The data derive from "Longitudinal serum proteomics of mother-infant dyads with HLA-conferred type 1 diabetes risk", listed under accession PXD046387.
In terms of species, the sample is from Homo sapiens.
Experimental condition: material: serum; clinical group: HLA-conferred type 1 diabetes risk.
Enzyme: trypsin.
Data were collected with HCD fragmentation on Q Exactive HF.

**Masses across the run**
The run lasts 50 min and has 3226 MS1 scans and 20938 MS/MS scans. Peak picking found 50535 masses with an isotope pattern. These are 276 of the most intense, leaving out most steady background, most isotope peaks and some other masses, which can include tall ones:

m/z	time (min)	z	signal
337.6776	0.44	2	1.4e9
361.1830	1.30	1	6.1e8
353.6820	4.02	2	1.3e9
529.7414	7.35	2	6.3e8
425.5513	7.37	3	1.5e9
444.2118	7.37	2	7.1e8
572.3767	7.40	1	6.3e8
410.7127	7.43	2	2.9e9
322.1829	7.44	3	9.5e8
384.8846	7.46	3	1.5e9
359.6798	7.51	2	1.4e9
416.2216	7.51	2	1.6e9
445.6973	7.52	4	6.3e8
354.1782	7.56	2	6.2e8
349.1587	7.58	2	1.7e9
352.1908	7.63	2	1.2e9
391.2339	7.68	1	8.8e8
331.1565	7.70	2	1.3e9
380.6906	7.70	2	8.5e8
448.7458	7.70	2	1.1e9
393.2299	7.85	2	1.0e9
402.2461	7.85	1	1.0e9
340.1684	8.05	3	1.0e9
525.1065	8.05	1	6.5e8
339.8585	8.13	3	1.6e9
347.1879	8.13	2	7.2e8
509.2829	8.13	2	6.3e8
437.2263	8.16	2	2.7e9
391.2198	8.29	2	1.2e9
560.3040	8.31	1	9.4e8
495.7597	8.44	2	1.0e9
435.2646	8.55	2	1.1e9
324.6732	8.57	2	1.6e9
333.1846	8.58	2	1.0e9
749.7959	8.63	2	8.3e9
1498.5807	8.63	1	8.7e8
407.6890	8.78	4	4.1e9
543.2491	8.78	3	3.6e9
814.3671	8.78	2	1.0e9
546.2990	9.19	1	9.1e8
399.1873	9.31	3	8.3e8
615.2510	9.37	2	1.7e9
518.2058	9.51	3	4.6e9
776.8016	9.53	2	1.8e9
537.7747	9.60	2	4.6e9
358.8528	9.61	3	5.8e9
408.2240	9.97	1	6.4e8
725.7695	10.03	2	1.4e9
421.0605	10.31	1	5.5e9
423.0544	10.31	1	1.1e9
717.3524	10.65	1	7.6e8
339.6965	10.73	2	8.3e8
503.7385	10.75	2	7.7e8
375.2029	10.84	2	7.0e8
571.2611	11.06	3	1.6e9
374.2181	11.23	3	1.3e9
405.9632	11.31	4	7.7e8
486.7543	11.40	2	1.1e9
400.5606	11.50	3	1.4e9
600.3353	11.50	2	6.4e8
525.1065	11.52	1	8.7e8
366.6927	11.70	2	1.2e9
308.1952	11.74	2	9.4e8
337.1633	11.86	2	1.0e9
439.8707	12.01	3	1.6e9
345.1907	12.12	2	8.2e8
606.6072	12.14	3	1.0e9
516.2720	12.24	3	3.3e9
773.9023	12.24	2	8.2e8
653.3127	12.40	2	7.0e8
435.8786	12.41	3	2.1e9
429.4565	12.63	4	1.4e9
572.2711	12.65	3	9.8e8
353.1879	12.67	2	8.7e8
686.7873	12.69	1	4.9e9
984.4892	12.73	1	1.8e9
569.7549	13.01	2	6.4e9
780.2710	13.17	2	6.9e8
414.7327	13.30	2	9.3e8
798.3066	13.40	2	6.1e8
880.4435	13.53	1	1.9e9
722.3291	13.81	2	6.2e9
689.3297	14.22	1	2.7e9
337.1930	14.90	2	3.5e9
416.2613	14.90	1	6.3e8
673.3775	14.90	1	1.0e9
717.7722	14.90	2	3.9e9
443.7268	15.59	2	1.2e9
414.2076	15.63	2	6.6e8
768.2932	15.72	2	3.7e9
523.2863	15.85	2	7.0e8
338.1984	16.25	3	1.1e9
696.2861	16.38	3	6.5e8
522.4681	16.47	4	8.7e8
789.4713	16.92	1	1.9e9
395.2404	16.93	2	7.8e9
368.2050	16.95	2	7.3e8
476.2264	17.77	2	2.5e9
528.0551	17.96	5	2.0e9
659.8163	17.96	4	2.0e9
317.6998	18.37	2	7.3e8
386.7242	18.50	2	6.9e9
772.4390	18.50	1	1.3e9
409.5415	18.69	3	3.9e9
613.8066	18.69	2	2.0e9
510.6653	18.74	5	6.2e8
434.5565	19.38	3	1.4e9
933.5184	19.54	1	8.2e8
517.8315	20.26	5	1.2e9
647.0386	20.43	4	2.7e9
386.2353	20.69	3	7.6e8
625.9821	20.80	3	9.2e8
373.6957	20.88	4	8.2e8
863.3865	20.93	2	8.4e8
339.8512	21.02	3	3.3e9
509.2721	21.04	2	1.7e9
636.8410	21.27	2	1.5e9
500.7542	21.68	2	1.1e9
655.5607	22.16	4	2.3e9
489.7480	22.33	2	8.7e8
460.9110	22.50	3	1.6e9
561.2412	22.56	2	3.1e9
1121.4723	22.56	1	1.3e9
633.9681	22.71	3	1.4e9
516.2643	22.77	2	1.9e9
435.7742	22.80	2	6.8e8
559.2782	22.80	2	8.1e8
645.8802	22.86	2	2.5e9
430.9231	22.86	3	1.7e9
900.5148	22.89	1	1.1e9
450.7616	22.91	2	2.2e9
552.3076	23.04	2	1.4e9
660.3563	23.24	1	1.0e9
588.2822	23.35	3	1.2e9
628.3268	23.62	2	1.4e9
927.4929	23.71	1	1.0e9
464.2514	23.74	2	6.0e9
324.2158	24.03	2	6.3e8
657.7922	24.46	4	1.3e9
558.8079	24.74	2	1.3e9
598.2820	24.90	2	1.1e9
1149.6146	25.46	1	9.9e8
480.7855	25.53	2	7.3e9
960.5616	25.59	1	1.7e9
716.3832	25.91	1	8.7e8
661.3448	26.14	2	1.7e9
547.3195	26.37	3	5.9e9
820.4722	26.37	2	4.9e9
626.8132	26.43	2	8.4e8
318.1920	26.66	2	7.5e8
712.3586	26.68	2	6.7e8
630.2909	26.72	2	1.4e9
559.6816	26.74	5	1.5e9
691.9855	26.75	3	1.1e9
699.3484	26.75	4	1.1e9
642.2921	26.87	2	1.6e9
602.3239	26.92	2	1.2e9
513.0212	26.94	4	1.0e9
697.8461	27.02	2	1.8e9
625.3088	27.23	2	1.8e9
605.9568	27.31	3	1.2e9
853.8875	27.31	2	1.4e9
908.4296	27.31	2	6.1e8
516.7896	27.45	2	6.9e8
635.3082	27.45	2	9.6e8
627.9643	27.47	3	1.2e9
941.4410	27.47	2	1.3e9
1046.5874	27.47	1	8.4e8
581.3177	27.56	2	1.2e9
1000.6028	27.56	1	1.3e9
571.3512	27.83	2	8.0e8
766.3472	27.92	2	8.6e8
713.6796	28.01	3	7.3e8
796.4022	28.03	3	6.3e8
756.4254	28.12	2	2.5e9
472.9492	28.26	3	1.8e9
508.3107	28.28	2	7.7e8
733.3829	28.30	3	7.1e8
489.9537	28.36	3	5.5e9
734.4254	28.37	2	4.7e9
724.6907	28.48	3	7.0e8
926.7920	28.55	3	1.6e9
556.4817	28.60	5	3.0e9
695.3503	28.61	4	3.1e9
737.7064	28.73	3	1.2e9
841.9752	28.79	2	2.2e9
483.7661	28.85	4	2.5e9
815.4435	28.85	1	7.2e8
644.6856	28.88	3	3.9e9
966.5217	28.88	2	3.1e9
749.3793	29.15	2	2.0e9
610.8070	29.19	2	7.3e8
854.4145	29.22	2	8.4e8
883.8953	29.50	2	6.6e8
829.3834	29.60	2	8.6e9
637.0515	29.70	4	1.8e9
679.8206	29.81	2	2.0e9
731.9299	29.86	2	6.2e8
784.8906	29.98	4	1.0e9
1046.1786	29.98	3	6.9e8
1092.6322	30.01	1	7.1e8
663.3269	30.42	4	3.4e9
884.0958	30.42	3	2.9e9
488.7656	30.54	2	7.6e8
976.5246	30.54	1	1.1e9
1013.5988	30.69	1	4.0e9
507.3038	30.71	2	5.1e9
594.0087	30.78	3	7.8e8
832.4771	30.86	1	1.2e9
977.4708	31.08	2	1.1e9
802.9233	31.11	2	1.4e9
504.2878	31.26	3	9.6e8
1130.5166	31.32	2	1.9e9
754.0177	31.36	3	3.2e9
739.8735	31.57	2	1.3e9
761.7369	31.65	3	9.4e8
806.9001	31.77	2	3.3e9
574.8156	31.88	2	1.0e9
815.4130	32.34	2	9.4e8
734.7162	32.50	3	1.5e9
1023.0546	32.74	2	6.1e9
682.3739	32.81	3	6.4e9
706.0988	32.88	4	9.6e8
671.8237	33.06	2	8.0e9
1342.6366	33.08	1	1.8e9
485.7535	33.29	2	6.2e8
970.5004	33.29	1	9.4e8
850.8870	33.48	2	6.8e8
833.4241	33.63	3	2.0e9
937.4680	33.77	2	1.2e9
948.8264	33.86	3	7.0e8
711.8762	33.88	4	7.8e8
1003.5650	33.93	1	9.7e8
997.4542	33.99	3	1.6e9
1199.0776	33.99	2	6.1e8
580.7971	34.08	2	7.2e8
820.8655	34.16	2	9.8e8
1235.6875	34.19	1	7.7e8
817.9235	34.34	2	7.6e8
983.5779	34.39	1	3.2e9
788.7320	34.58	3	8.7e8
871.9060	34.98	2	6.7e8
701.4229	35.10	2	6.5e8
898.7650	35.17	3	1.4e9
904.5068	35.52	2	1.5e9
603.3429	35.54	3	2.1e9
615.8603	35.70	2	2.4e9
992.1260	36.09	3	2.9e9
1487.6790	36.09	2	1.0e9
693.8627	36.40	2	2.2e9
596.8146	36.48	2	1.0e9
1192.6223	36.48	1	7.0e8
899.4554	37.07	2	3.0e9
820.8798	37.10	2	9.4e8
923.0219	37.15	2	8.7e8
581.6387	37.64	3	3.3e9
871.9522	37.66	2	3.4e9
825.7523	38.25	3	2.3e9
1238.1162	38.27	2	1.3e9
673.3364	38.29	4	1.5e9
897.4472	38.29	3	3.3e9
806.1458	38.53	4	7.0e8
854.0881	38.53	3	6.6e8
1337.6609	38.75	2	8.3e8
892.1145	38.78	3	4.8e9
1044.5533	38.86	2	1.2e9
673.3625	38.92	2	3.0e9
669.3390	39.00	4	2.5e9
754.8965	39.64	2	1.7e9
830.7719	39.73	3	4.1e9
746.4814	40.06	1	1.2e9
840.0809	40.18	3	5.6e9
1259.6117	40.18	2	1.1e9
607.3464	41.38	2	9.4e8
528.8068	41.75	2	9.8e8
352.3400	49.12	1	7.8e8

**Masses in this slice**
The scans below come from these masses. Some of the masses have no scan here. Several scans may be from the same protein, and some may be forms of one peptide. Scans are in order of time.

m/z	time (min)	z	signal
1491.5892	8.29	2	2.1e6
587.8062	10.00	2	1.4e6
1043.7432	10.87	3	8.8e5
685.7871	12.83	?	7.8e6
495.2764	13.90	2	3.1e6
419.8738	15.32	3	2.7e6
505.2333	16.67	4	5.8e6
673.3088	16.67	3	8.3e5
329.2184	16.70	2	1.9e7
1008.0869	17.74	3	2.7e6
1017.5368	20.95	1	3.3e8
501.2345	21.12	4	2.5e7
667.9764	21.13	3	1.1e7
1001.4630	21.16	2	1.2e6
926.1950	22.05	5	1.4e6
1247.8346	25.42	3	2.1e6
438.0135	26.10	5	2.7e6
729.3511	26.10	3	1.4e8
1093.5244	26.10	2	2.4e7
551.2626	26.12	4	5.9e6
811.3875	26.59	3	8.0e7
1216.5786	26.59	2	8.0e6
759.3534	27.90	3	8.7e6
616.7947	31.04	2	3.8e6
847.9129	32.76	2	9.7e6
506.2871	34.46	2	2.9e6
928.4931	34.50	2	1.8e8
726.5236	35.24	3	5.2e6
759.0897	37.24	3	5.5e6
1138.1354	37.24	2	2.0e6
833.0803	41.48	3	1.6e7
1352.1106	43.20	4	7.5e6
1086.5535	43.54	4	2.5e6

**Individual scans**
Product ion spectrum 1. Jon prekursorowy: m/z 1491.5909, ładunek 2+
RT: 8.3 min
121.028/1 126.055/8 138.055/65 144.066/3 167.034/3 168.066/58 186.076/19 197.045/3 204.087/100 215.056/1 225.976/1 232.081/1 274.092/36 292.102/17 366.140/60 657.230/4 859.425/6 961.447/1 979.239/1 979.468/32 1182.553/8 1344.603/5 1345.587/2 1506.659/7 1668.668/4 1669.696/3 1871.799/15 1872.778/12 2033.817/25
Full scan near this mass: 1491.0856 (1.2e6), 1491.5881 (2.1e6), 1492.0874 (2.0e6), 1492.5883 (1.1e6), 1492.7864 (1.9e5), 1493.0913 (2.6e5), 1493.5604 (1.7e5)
ID: no peptide assigned

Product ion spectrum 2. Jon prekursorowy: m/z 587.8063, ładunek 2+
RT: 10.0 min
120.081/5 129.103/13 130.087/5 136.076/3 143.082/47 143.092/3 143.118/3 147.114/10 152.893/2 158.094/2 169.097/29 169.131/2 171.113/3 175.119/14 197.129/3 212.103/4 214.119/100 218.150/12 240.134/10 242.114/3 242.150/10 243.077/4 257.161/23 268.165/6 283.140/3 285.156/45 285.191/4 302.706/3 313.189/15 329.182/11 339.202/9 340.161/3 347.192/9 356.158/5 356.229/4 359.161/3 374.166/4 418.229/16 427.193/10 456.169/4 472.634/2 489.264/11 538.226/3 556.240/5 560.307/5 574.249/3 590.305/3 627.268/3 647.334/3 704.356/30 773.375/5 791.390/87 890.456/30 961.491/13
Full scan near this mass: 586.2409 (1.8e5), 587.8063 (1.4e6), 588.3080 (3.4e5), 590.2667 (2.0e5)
ID: AAAAVSGSAAAEAK, 0.99
Protein: Attractin (ATRN, O75882)
Matched peaks: 147.114 -> y1, 218.150 -> y2, 347.192 -> y3, 418.229 -> y4, 489.264 -> y5, 560.307 -> y6, 647.334 -> y7, 704.356 -> y8, 791.390 -> y9, 890.456 -> y10, 961.491 -> y11, 143.082 -> b2, 214.119 -> b3, 285.156 -> b4, 129.103 -> y1-H2O, 130.087 -> y1-NH3, 329.182 -> y3-H2O, 773.375 -> y9-H2O, 257.161 -> a4, 143.118 -> AV-CO internal, 171.113 -> AV internal, 242.150 -> AAV internal, 313.189 -> AAAV internal

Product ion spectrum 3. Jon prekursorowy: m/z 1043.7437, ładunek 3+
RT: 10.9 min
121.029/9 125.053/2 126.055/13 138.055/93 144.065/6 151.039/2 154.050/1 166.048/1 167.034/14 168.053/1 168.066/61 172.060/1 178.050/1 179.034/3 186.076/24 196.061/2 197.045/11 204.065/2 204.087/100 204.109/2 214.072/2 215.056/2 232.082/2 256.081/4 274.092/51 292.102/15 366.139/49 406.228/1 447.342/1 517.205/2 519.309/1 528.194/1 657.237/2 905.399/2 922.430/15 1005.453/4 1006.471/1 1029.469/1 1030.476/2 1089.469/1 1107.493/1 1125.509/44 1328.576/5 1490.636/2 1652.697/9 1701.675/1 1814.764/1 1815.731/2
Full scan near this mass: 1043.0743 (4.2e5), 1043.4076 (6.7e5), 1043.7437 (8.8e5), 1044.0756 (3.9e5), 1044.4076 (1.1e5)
ID: C[+57.0215]EN[+2204.7724]LTTGK with an M+2 precursor, 0.90
Protein: Attractin (ATRN, O75882)
Matched peaks: 406.228 -> y4, 519.309 -> y5, 517.205 -> b4, 138.055 -> HexNAc fragment oxonium, 144.065 -> HexNAc fragment oxonium, 168.066 -> HexNAc-2H2O oxonium, 186.076 -> HexNAc-H2O oxonium, 204.087 -> HexNAc oxonium, 274.092 -> NeuAc-H2O oxonium, 292.102 -> NeuAc oxonium, 366.139 -> HexHexNAc oxonium, 528.194 -> Hex2HexNAc oxonium, 657.237 -> HexHexNAcNeuAc oxonium, 922.430 -> Y0, 1125.509 -> Y1, 1328.576 -> Y2, 1490.636 -> Y3, 1652.697 -> Y4, 1814.764 -> Y5

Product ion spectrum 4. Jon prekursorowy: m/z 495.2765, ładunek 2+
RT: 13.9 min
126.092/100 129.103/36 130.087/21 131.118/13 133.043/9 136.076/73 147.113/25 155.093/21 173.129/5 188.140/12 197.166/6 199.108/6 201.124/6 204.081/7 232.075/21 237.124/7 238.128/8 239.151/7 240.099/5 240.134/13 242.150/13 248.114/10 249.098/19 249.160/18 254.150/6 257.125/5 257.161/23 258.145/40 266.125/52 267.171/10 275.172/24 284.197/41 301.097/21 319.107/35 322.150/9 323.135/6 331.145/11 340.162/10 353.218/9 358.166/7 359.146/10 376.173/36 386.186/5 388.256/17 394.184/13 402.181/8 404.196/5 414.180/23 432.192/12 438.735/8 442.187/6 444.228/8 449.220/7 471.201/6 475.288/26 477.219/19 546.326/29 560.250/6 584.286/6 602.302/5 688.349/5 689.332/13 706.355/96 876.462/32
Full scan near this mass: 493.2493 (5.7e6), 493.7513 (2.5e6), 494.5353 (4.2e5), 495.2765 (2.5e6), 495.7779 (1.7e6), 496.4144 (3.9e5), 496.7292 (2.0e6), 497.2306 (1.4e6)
ID: KELC[+57.0215]ALQK, 0.75; LC[+57.0215]ISQIQK, 0.10
The fragments do not clearly separate these candidates.
Protein: Homeobox protein Nkx-2.5 (NKX2-5, P52952), if the peptide is right
Matched peaks under the best match: 147.113 -> y1, 275.172 -> y2, 388.256 -> y3, 258.145 -> b2, 602.302 -> b5, 129.103 -> y1-H2O, 130.087 -> y1-NH3, 257.161 -> y2-H2O, 240.134 -> b2-H2O, 353.218 -> b3-H2O, 584.286 -> b5-H2O, 133.043 -> imm. C(cam)

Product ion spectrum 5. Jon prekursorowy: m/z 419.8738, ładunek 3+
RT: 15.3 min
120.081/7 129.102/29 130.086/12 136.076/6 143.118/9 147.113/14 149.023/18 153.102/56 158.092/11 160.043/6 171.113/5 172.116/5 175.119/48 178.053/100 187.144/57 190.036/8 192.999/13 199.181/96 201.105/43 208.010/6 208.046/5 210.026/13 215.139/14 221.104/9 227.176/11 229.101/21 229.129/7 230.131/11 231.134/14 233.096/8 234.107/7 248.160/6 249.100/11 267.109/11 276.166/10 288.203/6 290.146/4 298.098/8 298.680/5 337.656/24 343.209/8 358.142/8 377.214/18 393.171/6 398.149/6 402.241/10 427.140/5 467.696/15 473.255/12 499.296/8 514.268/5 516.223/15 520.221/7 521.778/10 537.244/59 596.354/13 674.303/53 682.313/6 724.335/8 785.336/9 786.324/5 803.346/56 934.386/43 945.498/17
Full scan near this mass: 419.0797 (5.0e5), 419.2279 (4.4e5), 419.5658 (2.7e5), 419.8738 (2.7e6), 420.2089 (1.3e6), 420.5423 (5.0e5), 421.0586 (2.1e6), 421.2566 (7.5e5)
ID: LIPMEHC[+57.0215]TTR, 0.99
Protein: SPARC (SPARC, P09486)
Matched peaks: 175.119 -> y1, 276.166 -> y2, 377.214 -> y3, 537.244 -> y4, 674.303 -> y5, 337.656 -> y5++, 803.346 -> y6, 934.386 -> y7, 467.696 -> y7++, 516.223 -> y8++, 227.176 -> b2, 158.092 -> y1-NH3, 520.221 -> y4-NH3, 785.336 -> y6-H2O, 786.324 -> y6-NH3, 393.171 -> y6-H2O++, 199.181 -> a2, 201.105 -> PM-CO internal, 229.101 -> PM internal, 249.100 -> EH-H2O internal, 267.109 -> EH internal, 298.098 -> HC[+57.0215] internal, 358.142 -> PME internal, 398.149 -> MEH internal, 427.140 -> EHC[+57.0215] internal

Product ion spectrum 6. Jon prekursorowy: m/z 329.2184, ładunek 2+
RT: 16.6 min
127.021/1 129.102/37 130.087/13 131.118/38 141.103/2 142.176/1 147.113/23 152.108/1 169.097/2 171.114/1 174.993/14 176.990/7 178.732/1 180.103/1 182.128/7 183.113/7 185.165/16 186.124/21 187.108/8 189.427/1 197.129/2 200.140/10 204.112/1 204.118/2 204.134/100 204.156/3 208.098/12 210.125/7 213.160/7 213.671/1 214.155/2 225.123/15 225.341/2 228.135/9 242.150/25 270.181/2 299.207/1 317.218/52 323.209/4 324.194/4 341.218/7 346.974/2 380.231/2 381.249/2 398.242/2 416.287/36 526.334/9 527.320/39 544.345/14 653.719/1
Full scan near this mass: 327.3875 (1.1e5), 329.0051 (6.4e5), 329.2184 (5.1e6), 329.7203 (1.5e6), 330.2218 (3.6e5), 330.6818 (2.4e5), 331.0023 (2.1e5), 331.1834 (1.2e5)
ID: AGLVIGK, 0.55
Protein: Far upstream element-binding protein 1 (FUBP1, Q96AE4) (or a close relative), if the peptide is right
Matched peaks: 147.113 -> y1, 204.134 -> y2, 317.218 -> y3, 416.287 -> y4, 242.150 -> b3, 341.218 -> b4, 129.102 -> y1-H2O, 130.087 -> y1-NH3, 186.124 -> y2-H2O, 187.108 -> y2-NH3, 299.207 -> y3-H2O, 323.209 -> b4-H2O, 214.155 -> a3, 171.114 -> GL internal, 185.165 -> LV-CO internal, 213.160 -> LV internal, 270.181 -> GLV internal

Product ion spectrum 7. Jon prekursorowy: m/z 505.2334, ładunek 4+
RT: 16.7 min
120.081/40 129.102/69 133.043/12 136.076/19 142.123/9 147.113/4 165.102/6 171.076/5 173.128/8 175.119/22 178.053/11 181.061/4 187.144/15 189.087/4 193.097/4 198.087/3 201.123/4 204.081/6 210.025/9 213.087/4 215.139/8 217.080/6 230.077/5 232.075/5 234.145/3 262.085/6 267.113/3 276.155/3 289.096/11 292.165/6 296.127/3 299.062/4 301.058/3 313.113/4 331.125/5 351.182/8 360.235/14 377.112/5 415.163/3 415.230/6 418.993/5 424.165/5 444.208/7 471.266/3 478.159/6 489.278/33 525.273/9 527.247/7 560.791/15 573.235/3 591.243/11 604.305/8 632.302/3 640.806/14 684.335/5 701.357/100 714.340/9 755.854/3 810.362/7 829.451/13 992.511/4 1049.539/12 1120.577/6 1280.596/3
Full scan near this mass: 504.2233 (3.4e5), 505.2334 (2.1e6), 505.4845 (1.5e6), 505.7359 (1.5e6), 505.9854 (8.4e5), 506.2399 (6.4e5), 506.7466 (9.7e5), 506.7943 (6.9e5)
ID: ITDNM[+15.9949]FC[+57.0215]AGYKPDEGKR, 0.99
Protein: Prothrombin (F2, P00734)
Matched peaks: 175.119 -> y1, 360.235 -> y3, 489.278 -> y4, 604.305 -> y5, 701.357 -> y6, 351.182 -> y6++, 829.451 -> y7, 415.230 -> y7++, 992.511 -> y8, 1049.539 -> y9, 525.273 -> y9++, 1120.577 -> y10, 560.791 -> y10++, 1280.596 -> y11, 640.806 -> y11++, 714.340 -> y12++, 215.139 -> b2, 444.208 -> b4, 591.243 -> b5, 471.266 -> y4-H2O, 684.335 -> y6-NH3, 527.247 -> b5-CH4SO, 573.235 -> b5-H2O, 187.144 -> a2, 189.087 -> TD-CO internal, 204.081 -> C[+57.0215]A-CO internal, 213.087 -> PD internal, 217.080 -> TD internal, 230.077 -> DN internal, 232.075 -> C[+57.0215]A internal, 262.085 -> NM[+15.9949] internal, 289.096 -> C[+57.0215]AG internal, 292.165 -> YK internal, 313.113 -> TDN-H2O internal, 331.125 -> TDN internal, 377.112 -> DNM[+15.9949] internal, 478.159 -> TDNM[+15.9949] internal, 120.081 -> imm. F, 133.043 -> imm. C(cam), 136.076 -> imm. Y

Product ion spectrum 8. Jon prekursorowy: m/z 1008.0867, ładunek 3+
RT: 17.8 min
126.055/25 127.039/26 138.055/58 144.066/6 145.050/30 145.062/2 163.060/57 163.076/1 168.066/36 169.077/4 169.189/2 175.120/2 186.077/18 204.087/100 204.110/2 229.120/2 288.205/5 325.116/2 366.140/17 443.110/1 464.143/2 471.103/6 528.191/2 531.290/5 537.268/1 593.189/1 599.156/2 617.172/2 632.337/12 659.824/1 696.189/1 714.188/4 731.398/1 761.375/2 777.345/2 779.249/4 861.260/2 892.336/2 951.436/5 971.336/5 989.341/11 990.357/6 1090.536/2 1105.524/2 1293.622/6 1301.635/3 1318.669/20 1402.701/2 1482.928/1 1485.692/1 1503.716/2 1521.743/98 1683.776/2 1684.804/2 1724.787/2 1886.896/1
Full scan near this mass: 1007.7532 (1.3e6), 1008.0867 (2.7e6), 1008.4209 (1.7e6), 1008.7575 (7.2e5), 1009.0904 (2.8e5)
ID: IDSTGN[+1702.5813]VTNELR with an M+1 precursor, 0.90
Protein: Attractin (ATRN, O75882)
Matched peaks: 175.120 -> y1, 288.205 -> y2, 531.290 -> y4, 632.337 -> y5, 731.398 -> y6, 1090.536 -> y10, 229.120 -> b2, 537.268 -> y10-NH3++, 138.055 -> HexNAc fragment oxonium, 144.066 -> HexNAc fragment oxonium, 168.066 -> HexNAc-2H2O oxonium, 186.077 -> HexNAc-H2O oxonium, 204.087 -> HexNAc oxonium, 366.140 -> HexHexNAc oxonium, 528.191 -> Hex2HexNAc oxonium, 659.824 -> Y0++, 761.375 -> Y1++, 1318.669 -> Y0, 1521.743 -> Y1, 1724.787 -> Y2, 1886.896 -> Y3

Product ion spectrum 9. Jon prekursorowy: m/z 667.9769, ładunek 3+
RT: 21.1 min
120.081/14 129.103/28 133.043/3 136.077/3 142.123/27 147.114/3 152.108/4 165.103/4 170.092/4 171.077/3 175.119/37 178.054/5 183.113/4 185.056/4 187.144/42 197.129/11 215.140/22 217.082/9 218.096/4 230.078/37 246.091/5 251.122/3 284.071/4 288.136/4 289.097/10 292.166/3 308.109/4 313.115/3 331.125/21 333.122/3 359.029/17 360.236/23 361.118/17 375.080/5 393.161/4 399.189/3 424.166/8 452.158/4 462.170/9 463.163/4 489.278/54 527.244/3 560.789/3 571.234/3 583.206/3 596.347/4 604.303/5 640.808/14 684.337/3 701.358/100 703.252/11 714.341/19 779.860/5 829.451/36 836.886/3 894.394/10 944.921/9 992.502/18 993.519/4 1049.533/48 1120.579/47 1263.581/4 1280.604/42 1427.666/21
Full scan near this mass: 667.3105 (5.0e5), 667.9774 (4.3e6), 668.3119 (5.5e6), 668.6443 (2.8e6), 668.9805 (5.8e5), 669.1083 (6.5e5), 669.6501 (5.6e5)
Compared with scan 7, this peptide measures about 16.00 Da lighter. The peaks in common include that scan's y7, y8, y9, y10, y10++, y11, y11++ and y12++.
ID: ITDNMFC[+57.0215]AGYKPDEGKR, 0.99
Protein: Prothrombin (F2, P00734)
Matched peaks: 175.119 -> y1, 152.108 -> y2++, 360.236 -> y3, 489.278 -> y4, 604.303 -> y5, 701.358 -> y6, 829.451 -> y7, 992.502 -> y8, 1049.533 -> y9, 1120.579 -> y10, 560.789 -> y10++, 1280.604 -> y11, 640.808 -> y11++, 1427.666 -> y12, 714.341 -> y12++, 779.860 -> y13++, 836.886 -> y14++, 894.394 -> y15++, 944.921 -> y16++, 215.140 -> b2, 684.337 -> y6-NH3, 1263.581 -> y11-NH3, 197.129 -> b2-H2O, 187.144 -> a2, 217.082 -> TD internal, 218.096 -> NM-CO internal, 230.078 -> DN internal, 246.091 -> NM internal, 289.097 -> C[+57.0215]AG internal, 292.166 -> YK internal, 308.109 -> FC[+57.0215] internal, 313.115 -> TDN-H2O internal, 331.125 -> TDN internal, 361.118 -> DNM internal, 393.161 -> NMF internal, 452.158 -> C[+57.0215]AGY internal, 527.244 -> PDEGK internal, 120.081 -> imm. F, 133.043 -> imm. C(cam), 136.077 -> imm. Y

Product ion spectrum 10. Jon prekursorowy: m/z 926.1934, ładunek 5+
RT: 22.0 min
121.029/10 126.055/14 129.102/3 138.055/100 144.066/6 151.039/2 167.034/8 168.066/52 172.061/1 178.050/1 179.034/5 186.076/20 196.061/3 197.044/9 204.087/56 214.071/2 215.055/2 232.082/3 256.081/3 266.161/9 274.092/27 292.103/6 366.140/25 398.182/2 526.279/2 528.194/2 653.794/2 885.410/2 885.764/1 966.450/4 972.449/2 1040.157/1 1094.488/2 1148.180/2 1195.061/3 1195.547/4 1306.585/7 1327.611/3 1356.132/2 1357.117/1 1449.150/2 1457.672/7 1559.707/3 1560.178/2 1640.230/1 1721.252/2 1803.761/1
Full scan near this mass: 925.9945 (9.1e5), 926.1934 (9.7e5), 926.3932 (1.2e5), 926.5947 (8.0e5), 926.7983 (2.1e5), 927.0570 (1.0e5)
ID: unidentified

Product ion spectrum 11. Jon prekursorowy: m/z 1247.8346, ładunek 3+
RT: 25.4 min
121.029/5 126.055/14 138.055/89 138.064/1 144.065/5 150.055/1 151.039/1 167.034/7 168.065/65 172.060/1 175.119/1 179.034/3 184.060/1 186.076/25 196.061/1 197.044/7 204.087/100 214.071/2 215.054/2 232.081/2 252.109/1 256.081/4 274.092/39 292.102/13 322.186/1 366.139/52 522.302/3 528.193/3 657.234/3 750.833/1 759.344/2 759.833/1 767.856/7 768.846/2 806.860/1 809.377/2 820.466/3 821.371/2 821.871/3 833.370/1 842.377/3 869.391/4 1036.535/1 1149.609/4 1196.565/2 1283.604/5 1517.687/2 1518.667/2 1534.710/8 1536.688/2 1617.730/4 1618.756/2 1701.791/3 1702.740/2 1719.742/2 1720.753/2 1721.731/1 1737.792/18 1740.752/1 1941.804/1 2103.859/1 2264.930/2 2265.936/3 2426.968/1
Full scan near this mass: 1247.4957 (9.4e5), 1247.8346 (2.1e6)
ID: N[+2204.7724]HSC[+57.0215]SEGQISIFR with an M+2 precursor, 0.90
Protein: Attractin (ATRN, O75882)
Matched peaks: 175.119 -> y1, 322.186 -> y2, 522.302 -> y4, 820.466 -> y7, 1036.535 -> y9, 1196.565 -> y10, 1283.604 -> y11, 252.109 -> b2, 138.055 -> HexNAc fragment oxonium, 144.065 -> HexNAc fragment oxonium, 168.065 -> HexNAc-2H2O oxonium, 186.076 -> HexNAc-H2O oxonium, 204.087 -> HexNAc oxonium, 274.092 -> NeuAc-H2O oxonium, 292.102 -> NeuAc oxonium, 366.139 -> HexHexNAc oxonium, 528.193 -> Hex2HexNAc oxonium, 657.234 -> HexHexNAcNeuAc oxonium, 767.856 -> Y0++, 869.391 -> Y1++, 1534.710 -> Y0, 1737.792 -> Y1

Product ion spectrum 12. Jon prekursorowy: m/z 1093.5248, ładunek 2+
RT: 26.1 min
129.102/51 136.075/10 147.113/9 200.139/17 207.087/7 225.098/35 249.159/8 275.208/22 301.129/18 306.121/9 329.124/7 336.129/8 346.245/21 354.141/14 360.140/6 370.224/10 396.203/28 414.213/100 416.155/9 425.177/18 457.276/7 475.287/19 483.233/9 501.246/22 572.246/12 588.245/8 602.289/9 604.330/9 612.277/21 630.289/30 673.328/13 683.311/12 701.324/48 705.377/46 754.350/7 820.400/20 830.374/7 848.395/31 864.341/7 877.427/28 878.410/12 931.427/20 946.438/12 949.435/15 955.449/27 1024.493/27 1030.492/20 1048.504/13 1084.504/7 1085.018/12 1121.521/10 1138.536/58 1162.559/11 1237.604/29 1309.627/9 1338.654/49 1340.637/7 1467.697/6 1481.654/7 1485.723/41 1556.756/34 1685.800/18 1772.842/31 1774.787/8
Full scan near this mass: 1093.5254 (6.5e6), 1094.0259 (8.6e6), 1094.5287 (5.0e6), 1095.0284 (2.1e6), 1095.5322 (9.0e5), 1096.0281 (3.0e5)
ID: LYHSEAFTVNFGDTEEAKK, 0.99
Protein: Alpha-1-antitrypsin (SERPINA1, P01009)
Matched peaks: 147.113 -> y1, 275.208 -> y2, 346.245 -> y3, 475.287 -> y4, 604.330 -> y5, 705.377 -> y6, 820.400 -> y7, 877.427 -> y8, 1024.493 -> y9, 1138.536 -> y10, 1237.604 -> y11, 1338.654 -> y12, 1485.723 -> y13, 1556.756 -> y14, 1685.800 -> y15, 1772.842 -> y16, 955.449 -> y17++, 414.213 -> b3, 501.246 -> b4, 630.289 -> b5, 701.324 -> b6, 848.395 -> b7, 949.435 -> b8, 1048.504 -> b9, 1162.559 -> b10, 1309.627 -> b11, 129.102 -> y1-H2O, 457.276 -> y4-H2O, 1467.697 -> y13-H2O, 878.410 -> y16-NH3++, 946.438 -> y17-H2O++, 396.203 -> b3-H2O, 483.233 -> b4-H2O, 612.277 -> b5-H2O, 683.311 -> b6-H2O, 931.427 -> b8-H2O, 1030.492 -> b9-H2O, 249.159 -> a2, 602.289 -> a5, 673.328 -> a6, 1085.018 -> prec-NH3++, 200.139 -> AK internal, 207.087 -> HS-H2O internal, 225.098 -> HS internal, 301.129 -> YH internal, 336.129 -> HSE-H2O internal, 354.141 -> HSE internal, 360.140 -> TEE internal, 425.177 -> HSEA internal, 136.075 -> imm. Y

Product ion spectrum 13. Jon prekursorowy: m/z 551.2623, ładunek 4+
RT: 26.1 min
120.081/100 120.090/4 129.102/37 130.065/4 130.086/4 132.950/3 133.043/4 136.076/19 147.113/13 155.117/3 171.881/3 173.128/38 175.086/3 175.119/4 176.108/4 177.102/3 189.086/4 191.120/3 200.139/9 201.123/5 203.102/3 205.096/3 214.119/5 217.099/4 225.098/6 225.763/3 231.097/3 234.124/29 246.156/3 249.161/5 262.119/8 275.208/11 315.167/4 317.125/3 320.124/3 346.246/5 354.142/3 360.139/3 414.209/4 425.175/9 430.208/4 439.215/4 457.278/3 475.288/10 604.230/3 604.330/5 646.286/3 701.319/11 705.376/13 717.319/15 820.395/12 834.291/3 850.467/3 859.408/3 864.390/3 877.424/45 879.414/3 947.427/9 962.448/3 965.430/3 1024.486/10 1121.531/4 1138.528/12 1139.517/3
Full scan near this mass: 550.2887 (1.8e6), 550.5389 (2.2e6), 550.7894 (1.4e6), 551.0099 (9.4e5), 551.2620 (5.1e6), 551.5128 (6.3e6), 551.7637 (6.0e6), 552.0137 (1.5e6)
Relative to scan 12, the neutral mass is about 15.99 Da heavier. Recurring here: that scan's y3, y4, y5, y6, y7, y8, y9 and y10. Moved by the same mass: that scan's b3 to 430.208, b5 to 646.286, b6 to 717.319, b7 to 864.390, b8 to 965.430.
ID: LYH[+15.9949]SEAFTVNFGDTEEAKK, 0.70
Protein: Alpha-1-antitrypsin (SERPINA1, P01009), if the peptide is right
Matched peaks: 147.113 -> y1, 275.208 -> y2, 346.246 -> y3, 475.288 -> y4, 604.330 -> y5, 705.376 -> y6, 820.395 -> y7, 877.424 -> y8, 439.215 -> y8++, 1024.486 -> y9, 1138.528 -> y10, 430.208 -> b3, 646.286 -> b5, 717.319 -> b6, 864.390 -> b7, 965.430 -> b8, 129.102 -> y1-H2O, 130.086 -> y1-NH3, 457.278 -> y4-H2O, 859.408 -> y8-H2O, 1121.531 -> y10-NH3, 947.427 -> b8-H2O, 249.161 -> a2, 173.128 -> TV-CO internal, 177.102 -> FG-CO internal, 200.139 -> AK internal, 201.123 -> TV internal, 203.102 -> TE-CO internal, 205.096 -> FG internal, 214.119 -> VN internal, 231.097 -> TE internal, 234.124 -> NF-CO internal, 262.119 -> NF internal, 315.167 -> TVN internal, 317.125 -> YH[+15.9949] internal, 320.124 -> FGD internal, 360.139 -> TEE internal, 120.081 -> imm. F, 136.076 -> imm. Y

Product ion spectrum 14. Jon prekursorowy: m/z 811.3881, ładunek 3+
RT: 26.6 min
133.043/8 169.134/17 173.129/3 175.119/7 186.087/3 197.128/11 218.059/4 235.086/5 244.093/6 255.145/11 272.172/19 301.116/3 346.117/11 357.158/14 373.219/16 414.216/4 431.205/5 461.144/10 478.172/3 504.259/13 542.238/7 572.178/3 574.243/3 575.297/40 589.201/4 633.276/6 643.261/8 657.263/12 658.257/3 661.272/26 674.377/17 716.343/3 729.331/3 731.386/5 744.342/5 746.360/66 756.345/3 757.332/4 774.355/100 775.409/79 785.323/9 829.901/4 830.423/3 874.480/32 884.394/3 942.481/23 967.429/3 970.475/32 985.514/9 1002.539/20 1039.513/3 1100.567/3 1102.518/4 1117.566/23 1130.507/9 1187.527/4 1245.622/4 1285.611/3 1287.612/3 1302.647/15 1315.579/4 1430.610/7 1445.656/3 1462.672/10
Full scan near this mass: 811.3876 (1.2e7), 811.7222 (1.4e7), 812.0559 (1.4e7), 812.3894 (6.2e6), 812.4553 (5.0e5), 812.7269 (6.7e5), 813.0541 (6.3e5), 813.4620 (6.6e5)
ID: RQEC[+57.0215]SIPVC[+57.0215]GQDQVTVAMTPR, 0.99
Protein: Prothrombin (F2, P00734)
Matched peaks: 175.119 -> y1, 272.172 -> y2, 373.219 -> y3, 504.259 -> y4, 575.297 -> y5, 775.409 -> y7, 874.480 -> y8, 1002.539 -> y9, 1117.566 -> y10, 1245.622 -> y11, 1302.647 -> y12, 1462.672 -> y13, 829.901 -> y15++, 574.243 -> b4, 661.272 -> b5, 774.355 -> b6, 970.475 -> b8, 1130.507 -> b9, 1187.527 -> b10, 1315.579 -> b11, 1430.610 -> b12, 255.145 -> y2-NH3, 985.514 -> y9-NH3, 1285.611 -> y12-NH3, 1445.656 -> y13-NH3, 643.261 -> b5-H2O, 756.345 -> b6-H2O, 757.332 -> b6-NH3, 633.276 -> a5, 746.360 -> a6, 942.481 -> a8, 1102.518 -> a9, 169.134 -> PV-CO internal, 186.087 -> GQ internal, 197.128 -> PV internal, 218.059 -> C[+57.0215]G internal, 244.093 -> QD internal, 301.116 -> GQD internal, 346.117 -> C[+57.0215]GQ internal, 357.158 -> PVC[+57.0215] internal, 461.144 -> C[+57.0215]GQD internal, 542.238 -> PVC[+57.0215]GQ internal, 657.263 -> PVC[+57.0215]GQD internal, 133.043 -> imm. C(cam)

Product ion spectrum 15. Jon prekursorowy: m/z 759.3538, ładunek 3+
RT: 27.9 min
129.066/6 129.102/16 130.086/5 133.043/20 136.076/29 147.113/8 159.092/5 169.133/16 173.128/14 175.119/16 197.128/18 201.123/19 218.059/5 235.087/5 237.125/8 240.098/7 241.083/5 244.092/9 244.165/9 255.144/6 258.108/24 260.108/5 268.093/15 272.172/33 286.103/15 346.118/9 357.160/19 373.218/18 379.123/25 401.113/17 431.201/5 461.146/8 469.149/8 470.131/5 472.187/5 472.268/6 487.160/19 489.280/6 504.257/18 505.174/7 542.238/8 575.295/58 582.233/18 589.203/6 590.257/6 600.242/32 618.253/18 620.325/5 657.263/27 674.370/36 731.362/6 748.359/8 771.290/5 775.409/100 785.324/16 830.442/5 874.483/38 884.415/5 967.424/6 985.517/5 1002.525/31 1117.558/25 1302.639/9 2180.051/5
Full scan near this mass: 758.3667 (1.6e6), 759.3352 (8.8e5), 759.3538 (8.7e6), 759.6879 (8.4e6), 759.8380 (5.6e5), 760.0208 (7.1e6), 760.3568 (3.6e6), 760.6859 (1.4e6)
Relative to scan 14, the neutral mass is about 156.10 Da lighter. Recurring here: that scan's y3, y4, y5, y7, y8, y9, y10 and y12. Shifted by that mass: scan 14's b5 to 505.174 (b4 here), b6 to 618.253 (b5 here).
ID: QEC[+57.0215]SIPVC[+57.0215]GQDQVTVAMTPR, 0.99
Protein: Prothrombin (F2, P00734)
Matched peaks: 175.119 -> y1, 272.172 -> y2, 373.218 -> y3, 504.257 -> y4, 575.295 -> y5, 674.370 -> y6, 775.409 -> y7, 874.483 -> y8, 1002.525 -> y9, 1117.558 -> y10, 1302.639 -> y12, 258.108 -> b2, 505.174 -> b4, 618.253 -> b5, 255.144 -> y2-NH3, 985.517 -> y9-NH3, 240.098 -> b2-H2O, 241.083 -> b2-NH3, 401.113 -> b3-NH3, 487.160 -> b4-H2O, 600.242 -> b5-H2O, 590.257 -> a5, 169.133 -> PV-CO internal, 173.128 -> SI-CO internal, 197.128 -> PV internal, 201.123 -> SI internal, 218.059 -> C[+57.0215]G internal, 244.092 -> QD internal, 260.108 -> VC[+57.0215] internal, 346.118 -> C[+57.0215]GQ internal, 357.160 -> PVC[+57.0215] internal, 461.146 -> C[+57.0215]GQD internal, 542.238 -> PVC[+57.0215]GQ internal, 657.263 -> PVC[+57.0215]GQD internal, 133.043 -> imm. C(cam)

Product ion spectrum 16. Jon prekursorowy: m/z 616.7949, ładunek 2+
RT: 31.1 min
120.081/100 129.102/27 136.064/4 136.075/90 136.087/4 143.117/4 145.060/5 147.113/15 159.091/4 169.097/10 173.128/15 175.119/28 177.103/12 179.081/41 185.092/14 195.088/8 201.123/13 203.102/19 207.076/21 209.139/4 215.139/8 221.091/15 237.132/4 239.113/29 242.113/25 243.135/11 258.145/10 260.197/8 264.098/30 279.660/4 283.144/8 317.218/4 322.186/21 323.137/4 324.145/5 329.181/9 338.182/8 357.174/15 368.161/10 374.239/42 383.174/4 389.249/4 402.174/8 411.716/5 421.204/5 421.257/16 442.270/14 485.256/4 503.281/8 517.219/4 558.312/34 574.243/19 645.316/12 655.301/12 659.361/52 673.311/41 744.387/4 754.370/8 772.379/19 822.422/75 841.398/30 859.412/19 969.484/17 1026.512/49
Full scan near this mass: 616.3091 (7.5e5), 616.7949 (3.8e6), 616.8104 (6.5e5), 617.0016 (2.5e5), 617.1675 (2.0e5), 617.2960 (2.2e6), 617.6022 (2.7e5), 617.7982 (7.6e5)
ID: [+43.0058]-YGFYTHVFR, 0.85
Protein: Prothrombin (F2, P00734)
Matched peaks: 175.119 -> y1, 322.186 -> y2, 421.257 -> y3, 558.312 -> y4, 279.660 -> y4++, 659.361 -> y5, 822.422 -> y6, 411.716 -> y6++, 969.484 -> y7, 485.256 -> y7++, 1026.512 -> y8, 207.076 -> b1, 264.098 -> b2, 179.081 -> a1, 383.174 -> a3, 209.139 -> HV-CO internal, 237.132 -> HV internal, 239.113 -> TH internal, 338.182 -> THV internal, 368.161 -> GFY internal, 402.174 -> YTH internal, 120.081 -> imm. F, 136.075 -> imm. Y

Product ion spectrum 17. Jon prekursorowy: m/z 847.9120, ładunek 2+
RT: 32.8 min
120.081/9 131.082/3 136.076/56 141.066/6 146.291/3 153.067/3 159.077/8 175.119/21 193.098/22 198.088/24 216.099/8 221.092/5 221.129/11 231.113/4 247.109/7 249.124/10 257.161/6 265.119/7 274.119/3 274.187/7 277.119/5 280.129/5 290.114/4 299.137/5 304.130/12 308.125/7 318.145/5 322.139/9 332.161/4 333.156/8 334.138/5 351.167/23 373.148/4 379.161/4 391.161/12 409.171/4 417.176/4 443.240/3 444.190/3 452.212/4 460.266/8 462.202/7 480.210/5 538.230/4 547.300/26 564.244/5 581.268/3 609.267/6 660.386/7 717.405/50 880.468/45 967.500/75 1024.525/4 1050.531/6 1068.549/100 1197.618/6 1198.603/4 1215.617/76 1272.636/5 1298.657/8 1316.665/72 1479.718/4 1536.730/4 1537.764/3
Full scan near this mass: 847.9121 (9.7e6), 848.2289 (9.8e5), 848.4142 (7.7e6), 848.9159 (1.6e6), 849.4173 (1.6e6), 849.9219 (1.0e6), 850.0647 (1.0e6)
ID: ASGYTFTSYGISWVR, 0.99
Protein: Immunoglobulin heavy variable 1-18 (IGHV1-18, A0A0C4DH31)
Matched peaks: 175.119 -> y1, 274.187 -> y2, 460.266 -> y3, 547.300 -> y4, 660.386 -> y5, 717.405 -> y6, 880.468 -> y7, 967.500 -> y8, 1068.549 -> y9, 1215.617 -> y10, 1316.665 -> y11, 1479.718 -> y12, 159.077 -> b2, 216.099 -> b3, 379.161 -> b4, 480.210 -> b5, 257.161 -> y2-NH3, 443.240 -> y3-NH3, 1050.531 -> y9-H2O, 1197.618 -> y10-H2O, 1198.603 -> y10-NH3, 1298.657 -> y11-H2O, 141.066 -> b2-H2O, 198.088 -> b3-H2O, 462.202 -> b5-H2O, 609.267 -> b6-H2O, 131.082 -> a2, 351.167 -> a4, 452.212 -> a5, 193.098 -> GY-CO internal, 221.092 -> GY internal, 221.129 -> TF-CO internal, 231.113 -> TF-H2O internal, 247.109 -> YT-H2O internal, 249.124 -> TF internal, 265.119 -> YT internal, 274.119 -> SW internal, 290.114 -> SGY-H2O internal, 304.130 -> GYT-H2O internal, 308.125 -> SGY internal, 322.139 -> GYT internal, 409.171 -> SGYT internal, 120.081 -> imm. F, 136.076 -> imm. Y

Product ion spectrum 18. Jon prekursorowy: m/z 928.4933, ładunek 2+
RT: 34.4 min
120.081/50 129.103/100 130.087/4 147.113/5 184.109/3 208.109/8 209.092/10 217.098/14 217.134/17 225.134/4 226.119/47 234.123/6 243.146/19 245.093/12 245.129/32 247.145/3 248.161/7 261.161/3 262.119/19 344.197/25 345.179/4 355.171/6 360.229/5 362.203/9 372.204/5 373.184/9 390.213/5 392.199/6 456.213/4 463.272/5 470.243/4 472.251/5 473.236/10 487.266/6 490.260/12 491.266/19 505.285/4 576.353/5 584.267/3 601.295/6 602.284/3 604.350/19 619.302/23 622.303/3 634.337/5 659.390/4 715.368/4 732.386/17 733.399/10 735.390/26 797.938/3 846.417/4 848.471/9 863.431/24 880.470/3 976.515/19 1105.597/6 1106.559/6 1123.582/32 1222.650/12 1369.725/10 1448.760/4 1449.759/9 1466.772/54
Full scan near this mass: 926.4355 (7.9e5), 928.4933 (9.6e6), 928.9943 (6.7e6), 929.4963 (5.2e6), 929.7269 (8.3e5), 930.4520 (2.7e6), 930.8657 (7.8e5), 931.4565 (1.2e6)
ID: FNKPFVFLMIEQNTK, 0.99
Protein: Alpha-1-antitrypsin (SERPINA1, P01009)
Matched peaks: 147.113 -> y1, 248.161 -> y2, 362.203 -> y3, 490.260 -> y4, 619.302 -> y5, 732.386 -> y6, 863.431 -> y7, 976.515 -> y8, 1123.582 -> y9, 1222.650 -> y10, 1369.725 -> y11, 1466.772 -> y12, 797.938 -> y13++, 262.119 -> b2, 390.213 -> b3, 487.266 -> b4, 634.337 -> b5, 733.399 -> b6, 880.470 -> b7, 129.103 -> y1-H2O, 130.087 -> y1-NH3, 344.197 -> y3-H2O, 345.179 -> y3-NH3, 472.251 -> y4-H2O, 473.236 -> y4-NH3, 601.295 -> y5-H2O, 602.284 -> y5-NH3, 715.368 -> y6-NH3, 1106.559 -> y9-NH3, 1448.760 -> y12-H2O, 1449.759 -> y12-NH3, 245.093 -> b2-NH3, 372.204 -> b3-H2O, 373.184 -> b3-NH3, 470.243 -> b4-NH3, 234.123 -> a2, 217.134 -> PF-CO internal, 243.146 -> NK internal, 245.129 -> PF internal, 247.145 -> FV internal, 261.161 -> FL internal, 360.229 -> VFL internal, 392.199 -> FLM internal, 491.266 -> PFVF internal, 505.285 -> FLMI internal, 604.350 -> PFVFL internal, 735.390 -> PFVFLM internal, 120.081 -> imm. F

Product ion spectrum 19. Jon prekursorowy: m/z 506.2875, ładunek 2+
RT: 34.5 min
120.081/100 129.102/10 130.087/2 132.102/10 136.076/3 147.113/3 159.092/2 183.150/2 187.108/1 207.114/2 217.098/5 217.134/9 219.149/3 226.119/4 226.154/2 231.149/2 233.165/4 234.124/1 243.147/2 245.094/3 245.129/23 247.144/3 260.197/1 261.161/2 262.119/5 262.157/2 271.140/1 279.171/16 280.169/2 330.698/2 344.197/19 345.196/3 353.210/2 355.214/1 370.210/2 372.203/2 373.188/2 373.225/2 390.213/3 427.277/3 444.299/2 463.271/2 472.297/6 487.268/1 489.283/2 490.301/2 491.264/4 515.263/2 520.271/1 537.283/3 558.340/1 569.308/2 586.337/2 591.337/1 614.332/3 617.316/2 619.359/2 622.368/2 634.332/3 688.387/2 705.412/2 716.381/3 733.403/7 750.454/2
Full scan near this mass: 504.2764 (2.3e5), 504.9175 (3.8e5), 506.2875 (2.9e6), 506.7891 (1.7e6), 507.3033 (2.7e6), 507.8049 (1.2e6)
Compared with scan 18, the neutral mass is about 844.41 Da lighter. Recurring here: that scan's b2, b3, b4, b5 and b6. Shifted by that mass: scan 18's y8 to 132.102 (y1 here), y9 to 279.171 (y2 here), y12 to 622.368 (y5 here).
ID: FNKPFVFL, 0.99
Protein: Alpha-1-antitrypsin (SERPINA1, P01009)
Matched peaks: 132.102 -> y1, 279.171 -> y2, 622.368 -> y5, 750.454 -> y6, 262.119 -> b2, 390.213 -> b3, 487.268 -> b4, 634.332 -> b5, 733.403 -> b6, 261.161 -> y2-H2O, 245.094 -> b2-NH3, 372.203 -> b3-H2O, 373.188 -> b3-NH3, 617.316 -> b5-NH3, 716.381 -> b6-NH3, 234.124 -> a2, 705.412 -> a6, 217.134 -> PF-CO internal, 219.149 -> FV-CO internal, 226.154 -> KP internal, 243.147 -> NK internal, 245.129 -> PF internal, 247.144 -> FV internal, 344.197 -> PFV internal, 373.225 -> KPF internal, 491.264 -> PFVF internal, 120.081 -> imm. F

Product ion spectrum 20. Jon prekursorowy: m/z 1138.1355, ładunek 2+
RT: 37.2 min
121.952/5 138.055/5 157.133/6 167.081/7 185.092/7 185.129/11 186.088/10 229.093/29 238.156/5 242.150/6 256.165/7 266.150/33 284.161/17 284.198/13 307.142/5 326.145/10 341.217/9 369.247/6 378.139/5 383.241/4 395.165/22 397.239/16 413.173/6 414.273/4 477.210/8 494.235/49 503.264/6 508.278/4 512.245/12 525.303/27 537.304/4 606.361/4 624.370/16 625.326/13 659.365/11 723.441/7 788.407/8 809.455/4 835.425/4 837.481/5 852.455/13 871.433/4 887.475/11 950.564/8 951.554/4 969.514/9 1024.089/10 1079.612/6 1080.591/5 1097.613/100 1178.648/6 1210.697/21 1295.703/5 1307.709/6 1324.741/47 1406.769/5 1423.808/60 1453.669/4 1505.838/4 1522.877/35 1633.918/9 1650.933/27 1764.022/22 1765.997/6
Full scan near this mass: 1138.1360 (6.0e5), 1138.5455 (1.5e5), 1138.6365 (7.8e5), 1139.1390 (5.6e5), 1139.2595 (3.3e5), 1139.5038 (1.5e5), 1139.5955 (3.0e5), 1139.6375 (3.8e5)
ID: [+43.0058]-GQPSVLQVVNLPIVERPVC[+57.0215]K, 0.85
Protein: Prothrombin (F2, P00734)
Matched peaks: 307.142 -> y2, 503.264 -> y4, 659.365 -> y5, 788.407 -> y6, 887.475 -> y7, 1097.613 -> y9, 1210.697 -> y10, 1324.741 -> y11, 1423.808 -> y12, 1522.877 -> y13, 1650.933 -> y14, 1764.022 -> y15, 1024.089 -> y18++, 229.093 -> b2, 326.145 -> b3, 413.173 -> b4, 512.245 -> b5, 625.326 -> b6, 852.455 -> b8, 1178.648 -> b11, 1080.591 -> y9-NH3, 1307.709 -> y11-NH3, 1406.769 -> y12-NH3, 1505.838 -> y13-NH3, 1633.918 -> y14-NH3, 395.165 -> b4-H2O, 494.235 -> b5-H2O, 835.425 -> b8-NH3, 167.081 -> PS-H2O internal, 185.092 -> PS internal, 242.150 -> LQ internal, 266.150 -> PSV-H2O internal, 284.161 -> PSV internal, 341.217 -> VLQ internal, 525.303 -> PSVLQ internal, 624.370 -> PSVLQV internal

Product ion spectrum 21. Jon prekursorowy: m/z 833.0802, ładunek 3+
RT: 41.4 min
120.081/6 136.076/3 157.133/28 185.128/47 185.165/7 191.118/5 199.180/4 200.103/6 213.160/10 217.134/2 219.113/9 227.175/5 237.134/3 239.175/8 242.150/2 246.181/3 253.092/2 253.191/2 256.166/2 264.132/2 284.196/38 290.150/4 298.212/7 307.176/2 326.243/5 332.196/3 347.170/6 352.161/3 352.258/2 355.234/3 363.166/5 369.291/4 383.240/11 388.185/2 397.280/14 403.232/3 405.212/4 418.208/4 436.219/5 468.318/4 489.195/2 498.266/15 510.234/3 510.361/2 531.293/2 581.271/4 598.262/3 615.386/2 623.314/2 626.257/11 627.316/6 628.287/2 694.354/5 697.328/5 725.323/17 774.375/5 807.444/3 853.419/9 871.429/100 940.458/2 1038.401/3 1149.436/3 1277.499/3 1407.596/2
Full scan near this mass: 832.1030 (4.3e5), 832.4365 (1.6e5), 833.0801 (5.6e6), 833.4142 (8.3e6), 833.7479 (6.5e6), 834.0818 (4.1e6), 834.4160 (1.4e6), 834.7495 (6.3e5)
ID: unidentified

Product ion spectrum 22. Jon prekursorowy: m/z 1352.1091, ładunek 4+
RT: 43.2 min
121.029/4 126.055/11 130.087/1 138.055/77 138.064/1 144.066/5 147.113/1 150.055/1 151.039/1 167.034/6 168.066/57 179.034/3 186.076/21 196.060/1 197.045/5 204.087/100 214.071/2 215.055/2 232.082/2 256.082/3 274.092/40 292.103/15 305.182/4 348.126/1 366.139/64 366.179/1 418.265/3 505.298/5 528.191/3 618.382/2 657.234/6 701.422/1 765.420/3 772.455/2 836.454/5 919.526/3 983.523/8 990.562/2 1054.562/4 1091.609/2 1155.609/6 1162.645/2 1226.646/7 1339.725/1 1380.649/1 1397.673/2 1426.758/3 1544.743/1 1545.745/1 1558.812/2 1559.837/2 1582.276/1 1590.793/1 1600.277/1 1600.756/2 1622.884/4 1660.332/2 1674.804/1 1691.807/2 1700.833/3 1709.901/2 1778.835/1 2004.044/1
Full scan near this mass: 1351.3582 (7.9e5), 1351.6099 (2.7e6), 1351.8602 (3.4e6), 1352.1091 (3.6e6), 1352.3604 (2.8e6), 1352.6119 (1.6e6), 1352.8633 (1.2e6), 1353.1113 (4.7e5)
ID: unidentified

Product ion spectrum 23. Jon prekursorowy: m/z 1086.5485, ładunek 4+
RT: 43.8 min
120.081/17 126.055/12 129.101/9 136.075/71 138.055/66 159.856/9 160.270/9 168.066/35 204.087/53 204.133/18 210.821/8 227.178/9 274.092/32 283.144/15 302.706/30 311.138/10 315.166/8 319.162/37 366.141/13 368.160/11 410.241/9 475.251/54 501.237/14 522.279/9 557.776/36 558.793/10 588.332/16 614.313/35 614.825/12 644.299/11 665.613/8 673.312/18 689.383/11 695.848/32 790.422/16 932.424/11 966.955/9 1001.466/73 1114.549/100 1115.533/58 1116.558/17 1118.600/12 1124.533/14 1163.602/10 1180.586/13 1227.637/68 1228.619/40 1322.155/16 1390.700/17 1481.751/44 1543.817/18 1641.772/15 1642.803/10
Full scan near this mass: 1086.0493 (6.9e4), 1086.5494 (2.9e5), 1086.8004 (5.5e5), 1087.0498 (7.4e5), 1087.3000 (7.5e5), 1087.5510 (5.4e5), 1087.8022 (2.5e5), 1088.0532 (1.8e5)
ID: M[+15.9949]FHQIWAALLYFYGIILNSIYQC[+57.0215]PEHSQLTTLGVDGK, 0.90
Protein: Apolipoprotein M (APOM, O95445)
Matched peaks: 204.133 -> y2, 319.162 -> y3, 475.251 -> y5, 588.332 -> y6, 689.383 -> y7, 790.422 -> y8, 1118.600 -> y11, 1481.751 -> y14, 1641.772 -> y15, 966.955 -> y17++, 1180.586 -> y21++, 1322.155 -> y24++, 673.312 -> b5, 1001.466 -> b8, 501.237 -> b8++, 1114.549 -> b9, 557.776 -> b9++, 1227.637 -> b10, 614.313 -> b10++, 1390.700 -> b11, 695.848 -> b11++, 129.101 -> y1-H2O, 1115.533 -> y20-NH3++, 1228.619 -> y22-NH3++, 283.144 -> YF-CO internal, 311.138 -> YF internal, 315.166 -> LNS internal, 368.160 -> FYG internal, 120.081 -> imm. F, 136.075 -> imm. Y

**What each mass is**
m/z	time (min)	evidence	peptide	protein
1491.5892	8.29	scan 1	unknown	-
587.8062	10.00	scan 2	AAAAVSGSAAAEAK	ATRN
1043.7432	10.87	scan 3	C[+57.0215]EN[+2204.7724]LTTGK with an M+2 precursor	ATRN
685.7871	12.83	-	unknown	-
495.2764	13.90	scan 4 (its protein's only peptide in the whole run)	KELC[+57.0215]ALQK (uncertain)	NKX2-5, if the peptide is right (rests on one peptide)
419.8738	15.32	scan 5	LIPMEHC[+57.0215]TTR	SPARC
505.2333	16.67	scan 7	ITDNM[+15.9949]FC[+57.0215]AGYKPDEGKR	F2
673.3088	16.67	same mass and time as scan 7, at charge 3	ITDNM[+15.9949]FC[+57.0215]AGYKPDEGKR	F2
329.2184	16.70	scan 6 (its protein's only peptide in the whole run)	AGLVIGK (uncertain)	FUBP1 (or a close relative), if the peptide is right (rests on one peptide)
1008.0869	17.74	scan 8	IDSTGN[+1702.5813]VTNELR with an M+1 precursor	ATRN
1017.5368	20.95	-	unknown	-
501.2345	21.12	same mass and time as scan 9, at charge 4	ITDNMFC[+57.0215]AGYKPDEGKR	F2
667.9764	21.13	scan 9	ITDNMFC[+57.0215]AGYKPDEGKR	F2
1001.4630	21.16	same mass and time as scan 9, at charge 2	ITDNMFC[+57.0215]AGYKPDEGKR	F2
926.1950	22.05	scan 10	unknown	-
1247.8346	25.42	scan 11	N[+2204.7724]HSC[+57.0215]SEGQISIFR with an M+2 precursor	ATRN
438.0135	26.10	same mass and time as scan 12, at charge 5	LYHSEAFTVNFGDTEEAKK	SERPINA1
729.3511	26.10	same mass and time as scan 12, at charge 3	LYHSEAFTVNFGDTEEAKK	SERPINA1
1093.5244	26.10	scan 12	LYHSEAFTVNFGDTEEAKK	SERPINA1
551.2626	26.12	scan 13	LYH[+15.9949]SEAFTVNFGDTEEAKK (uncertain)	SERPINA1, if the peptide is right
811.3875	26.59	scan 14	RQEC[+57.0215]SIPVC[+57.0215]GQDQVTVAMTPR	F2
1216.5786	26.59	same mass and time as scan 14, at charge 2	RQEC[+57.0215]SIPVC[+57.0215]GQDQVTVAMTPR	F2
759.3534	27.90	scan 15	QEC[+57.0215]SIPVC[+57.0215]GQDQVTVAMTPR	F2
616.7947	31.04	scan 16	[+43.0058]-YGFYTHVFR	F2
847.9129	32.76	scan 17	ASGYTFTSYGISWVR	IGHV1-18
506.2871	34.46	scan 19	FNKPFVFL	SERPINA1
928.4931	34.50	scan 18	FNKPFVFLMIEQNTK	SERPINA1
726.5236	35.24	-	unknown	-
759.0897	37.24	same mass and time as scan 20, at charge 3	[+43.0058]-GQPSVLQVVNLPIVERPVC[+57.0215]K	F2
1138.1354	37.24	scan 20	[+43.0058]-GQPSVLQVVNLPIVERPVC[+57.0215]K	F2
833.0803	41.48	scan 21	unknown	-
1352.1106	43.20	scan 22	unknown	-
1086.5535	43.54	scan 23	M[+15.9949]FHQIWAALLYFYGIILNSIYQC[+57.0215]PEHSQLTTLGVDGK	APOM

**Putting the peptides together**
- Scans 2, 3, 8 and 11: 4 peptides of Attractin (ATRN, O75882). These scans cover residues 86-99, 411-422, 731-743 and 1080-1087 of its 1429 residues.
- Scans 7, 9, 14, 15, 16 and 20: 5 peptides of Prothrombin (F2, P00734). These scans cover residues 178-198, 518-537, 544-560 and 600-608 of its 622 residues.
- Scans 12, 18 and 19: 3 peptides of Alpha-1-antitrypsin (SERPINA1, P01009). These scans cover residues 161-179 and 390-404 of its 418 residues. Scan 13 may belong here too.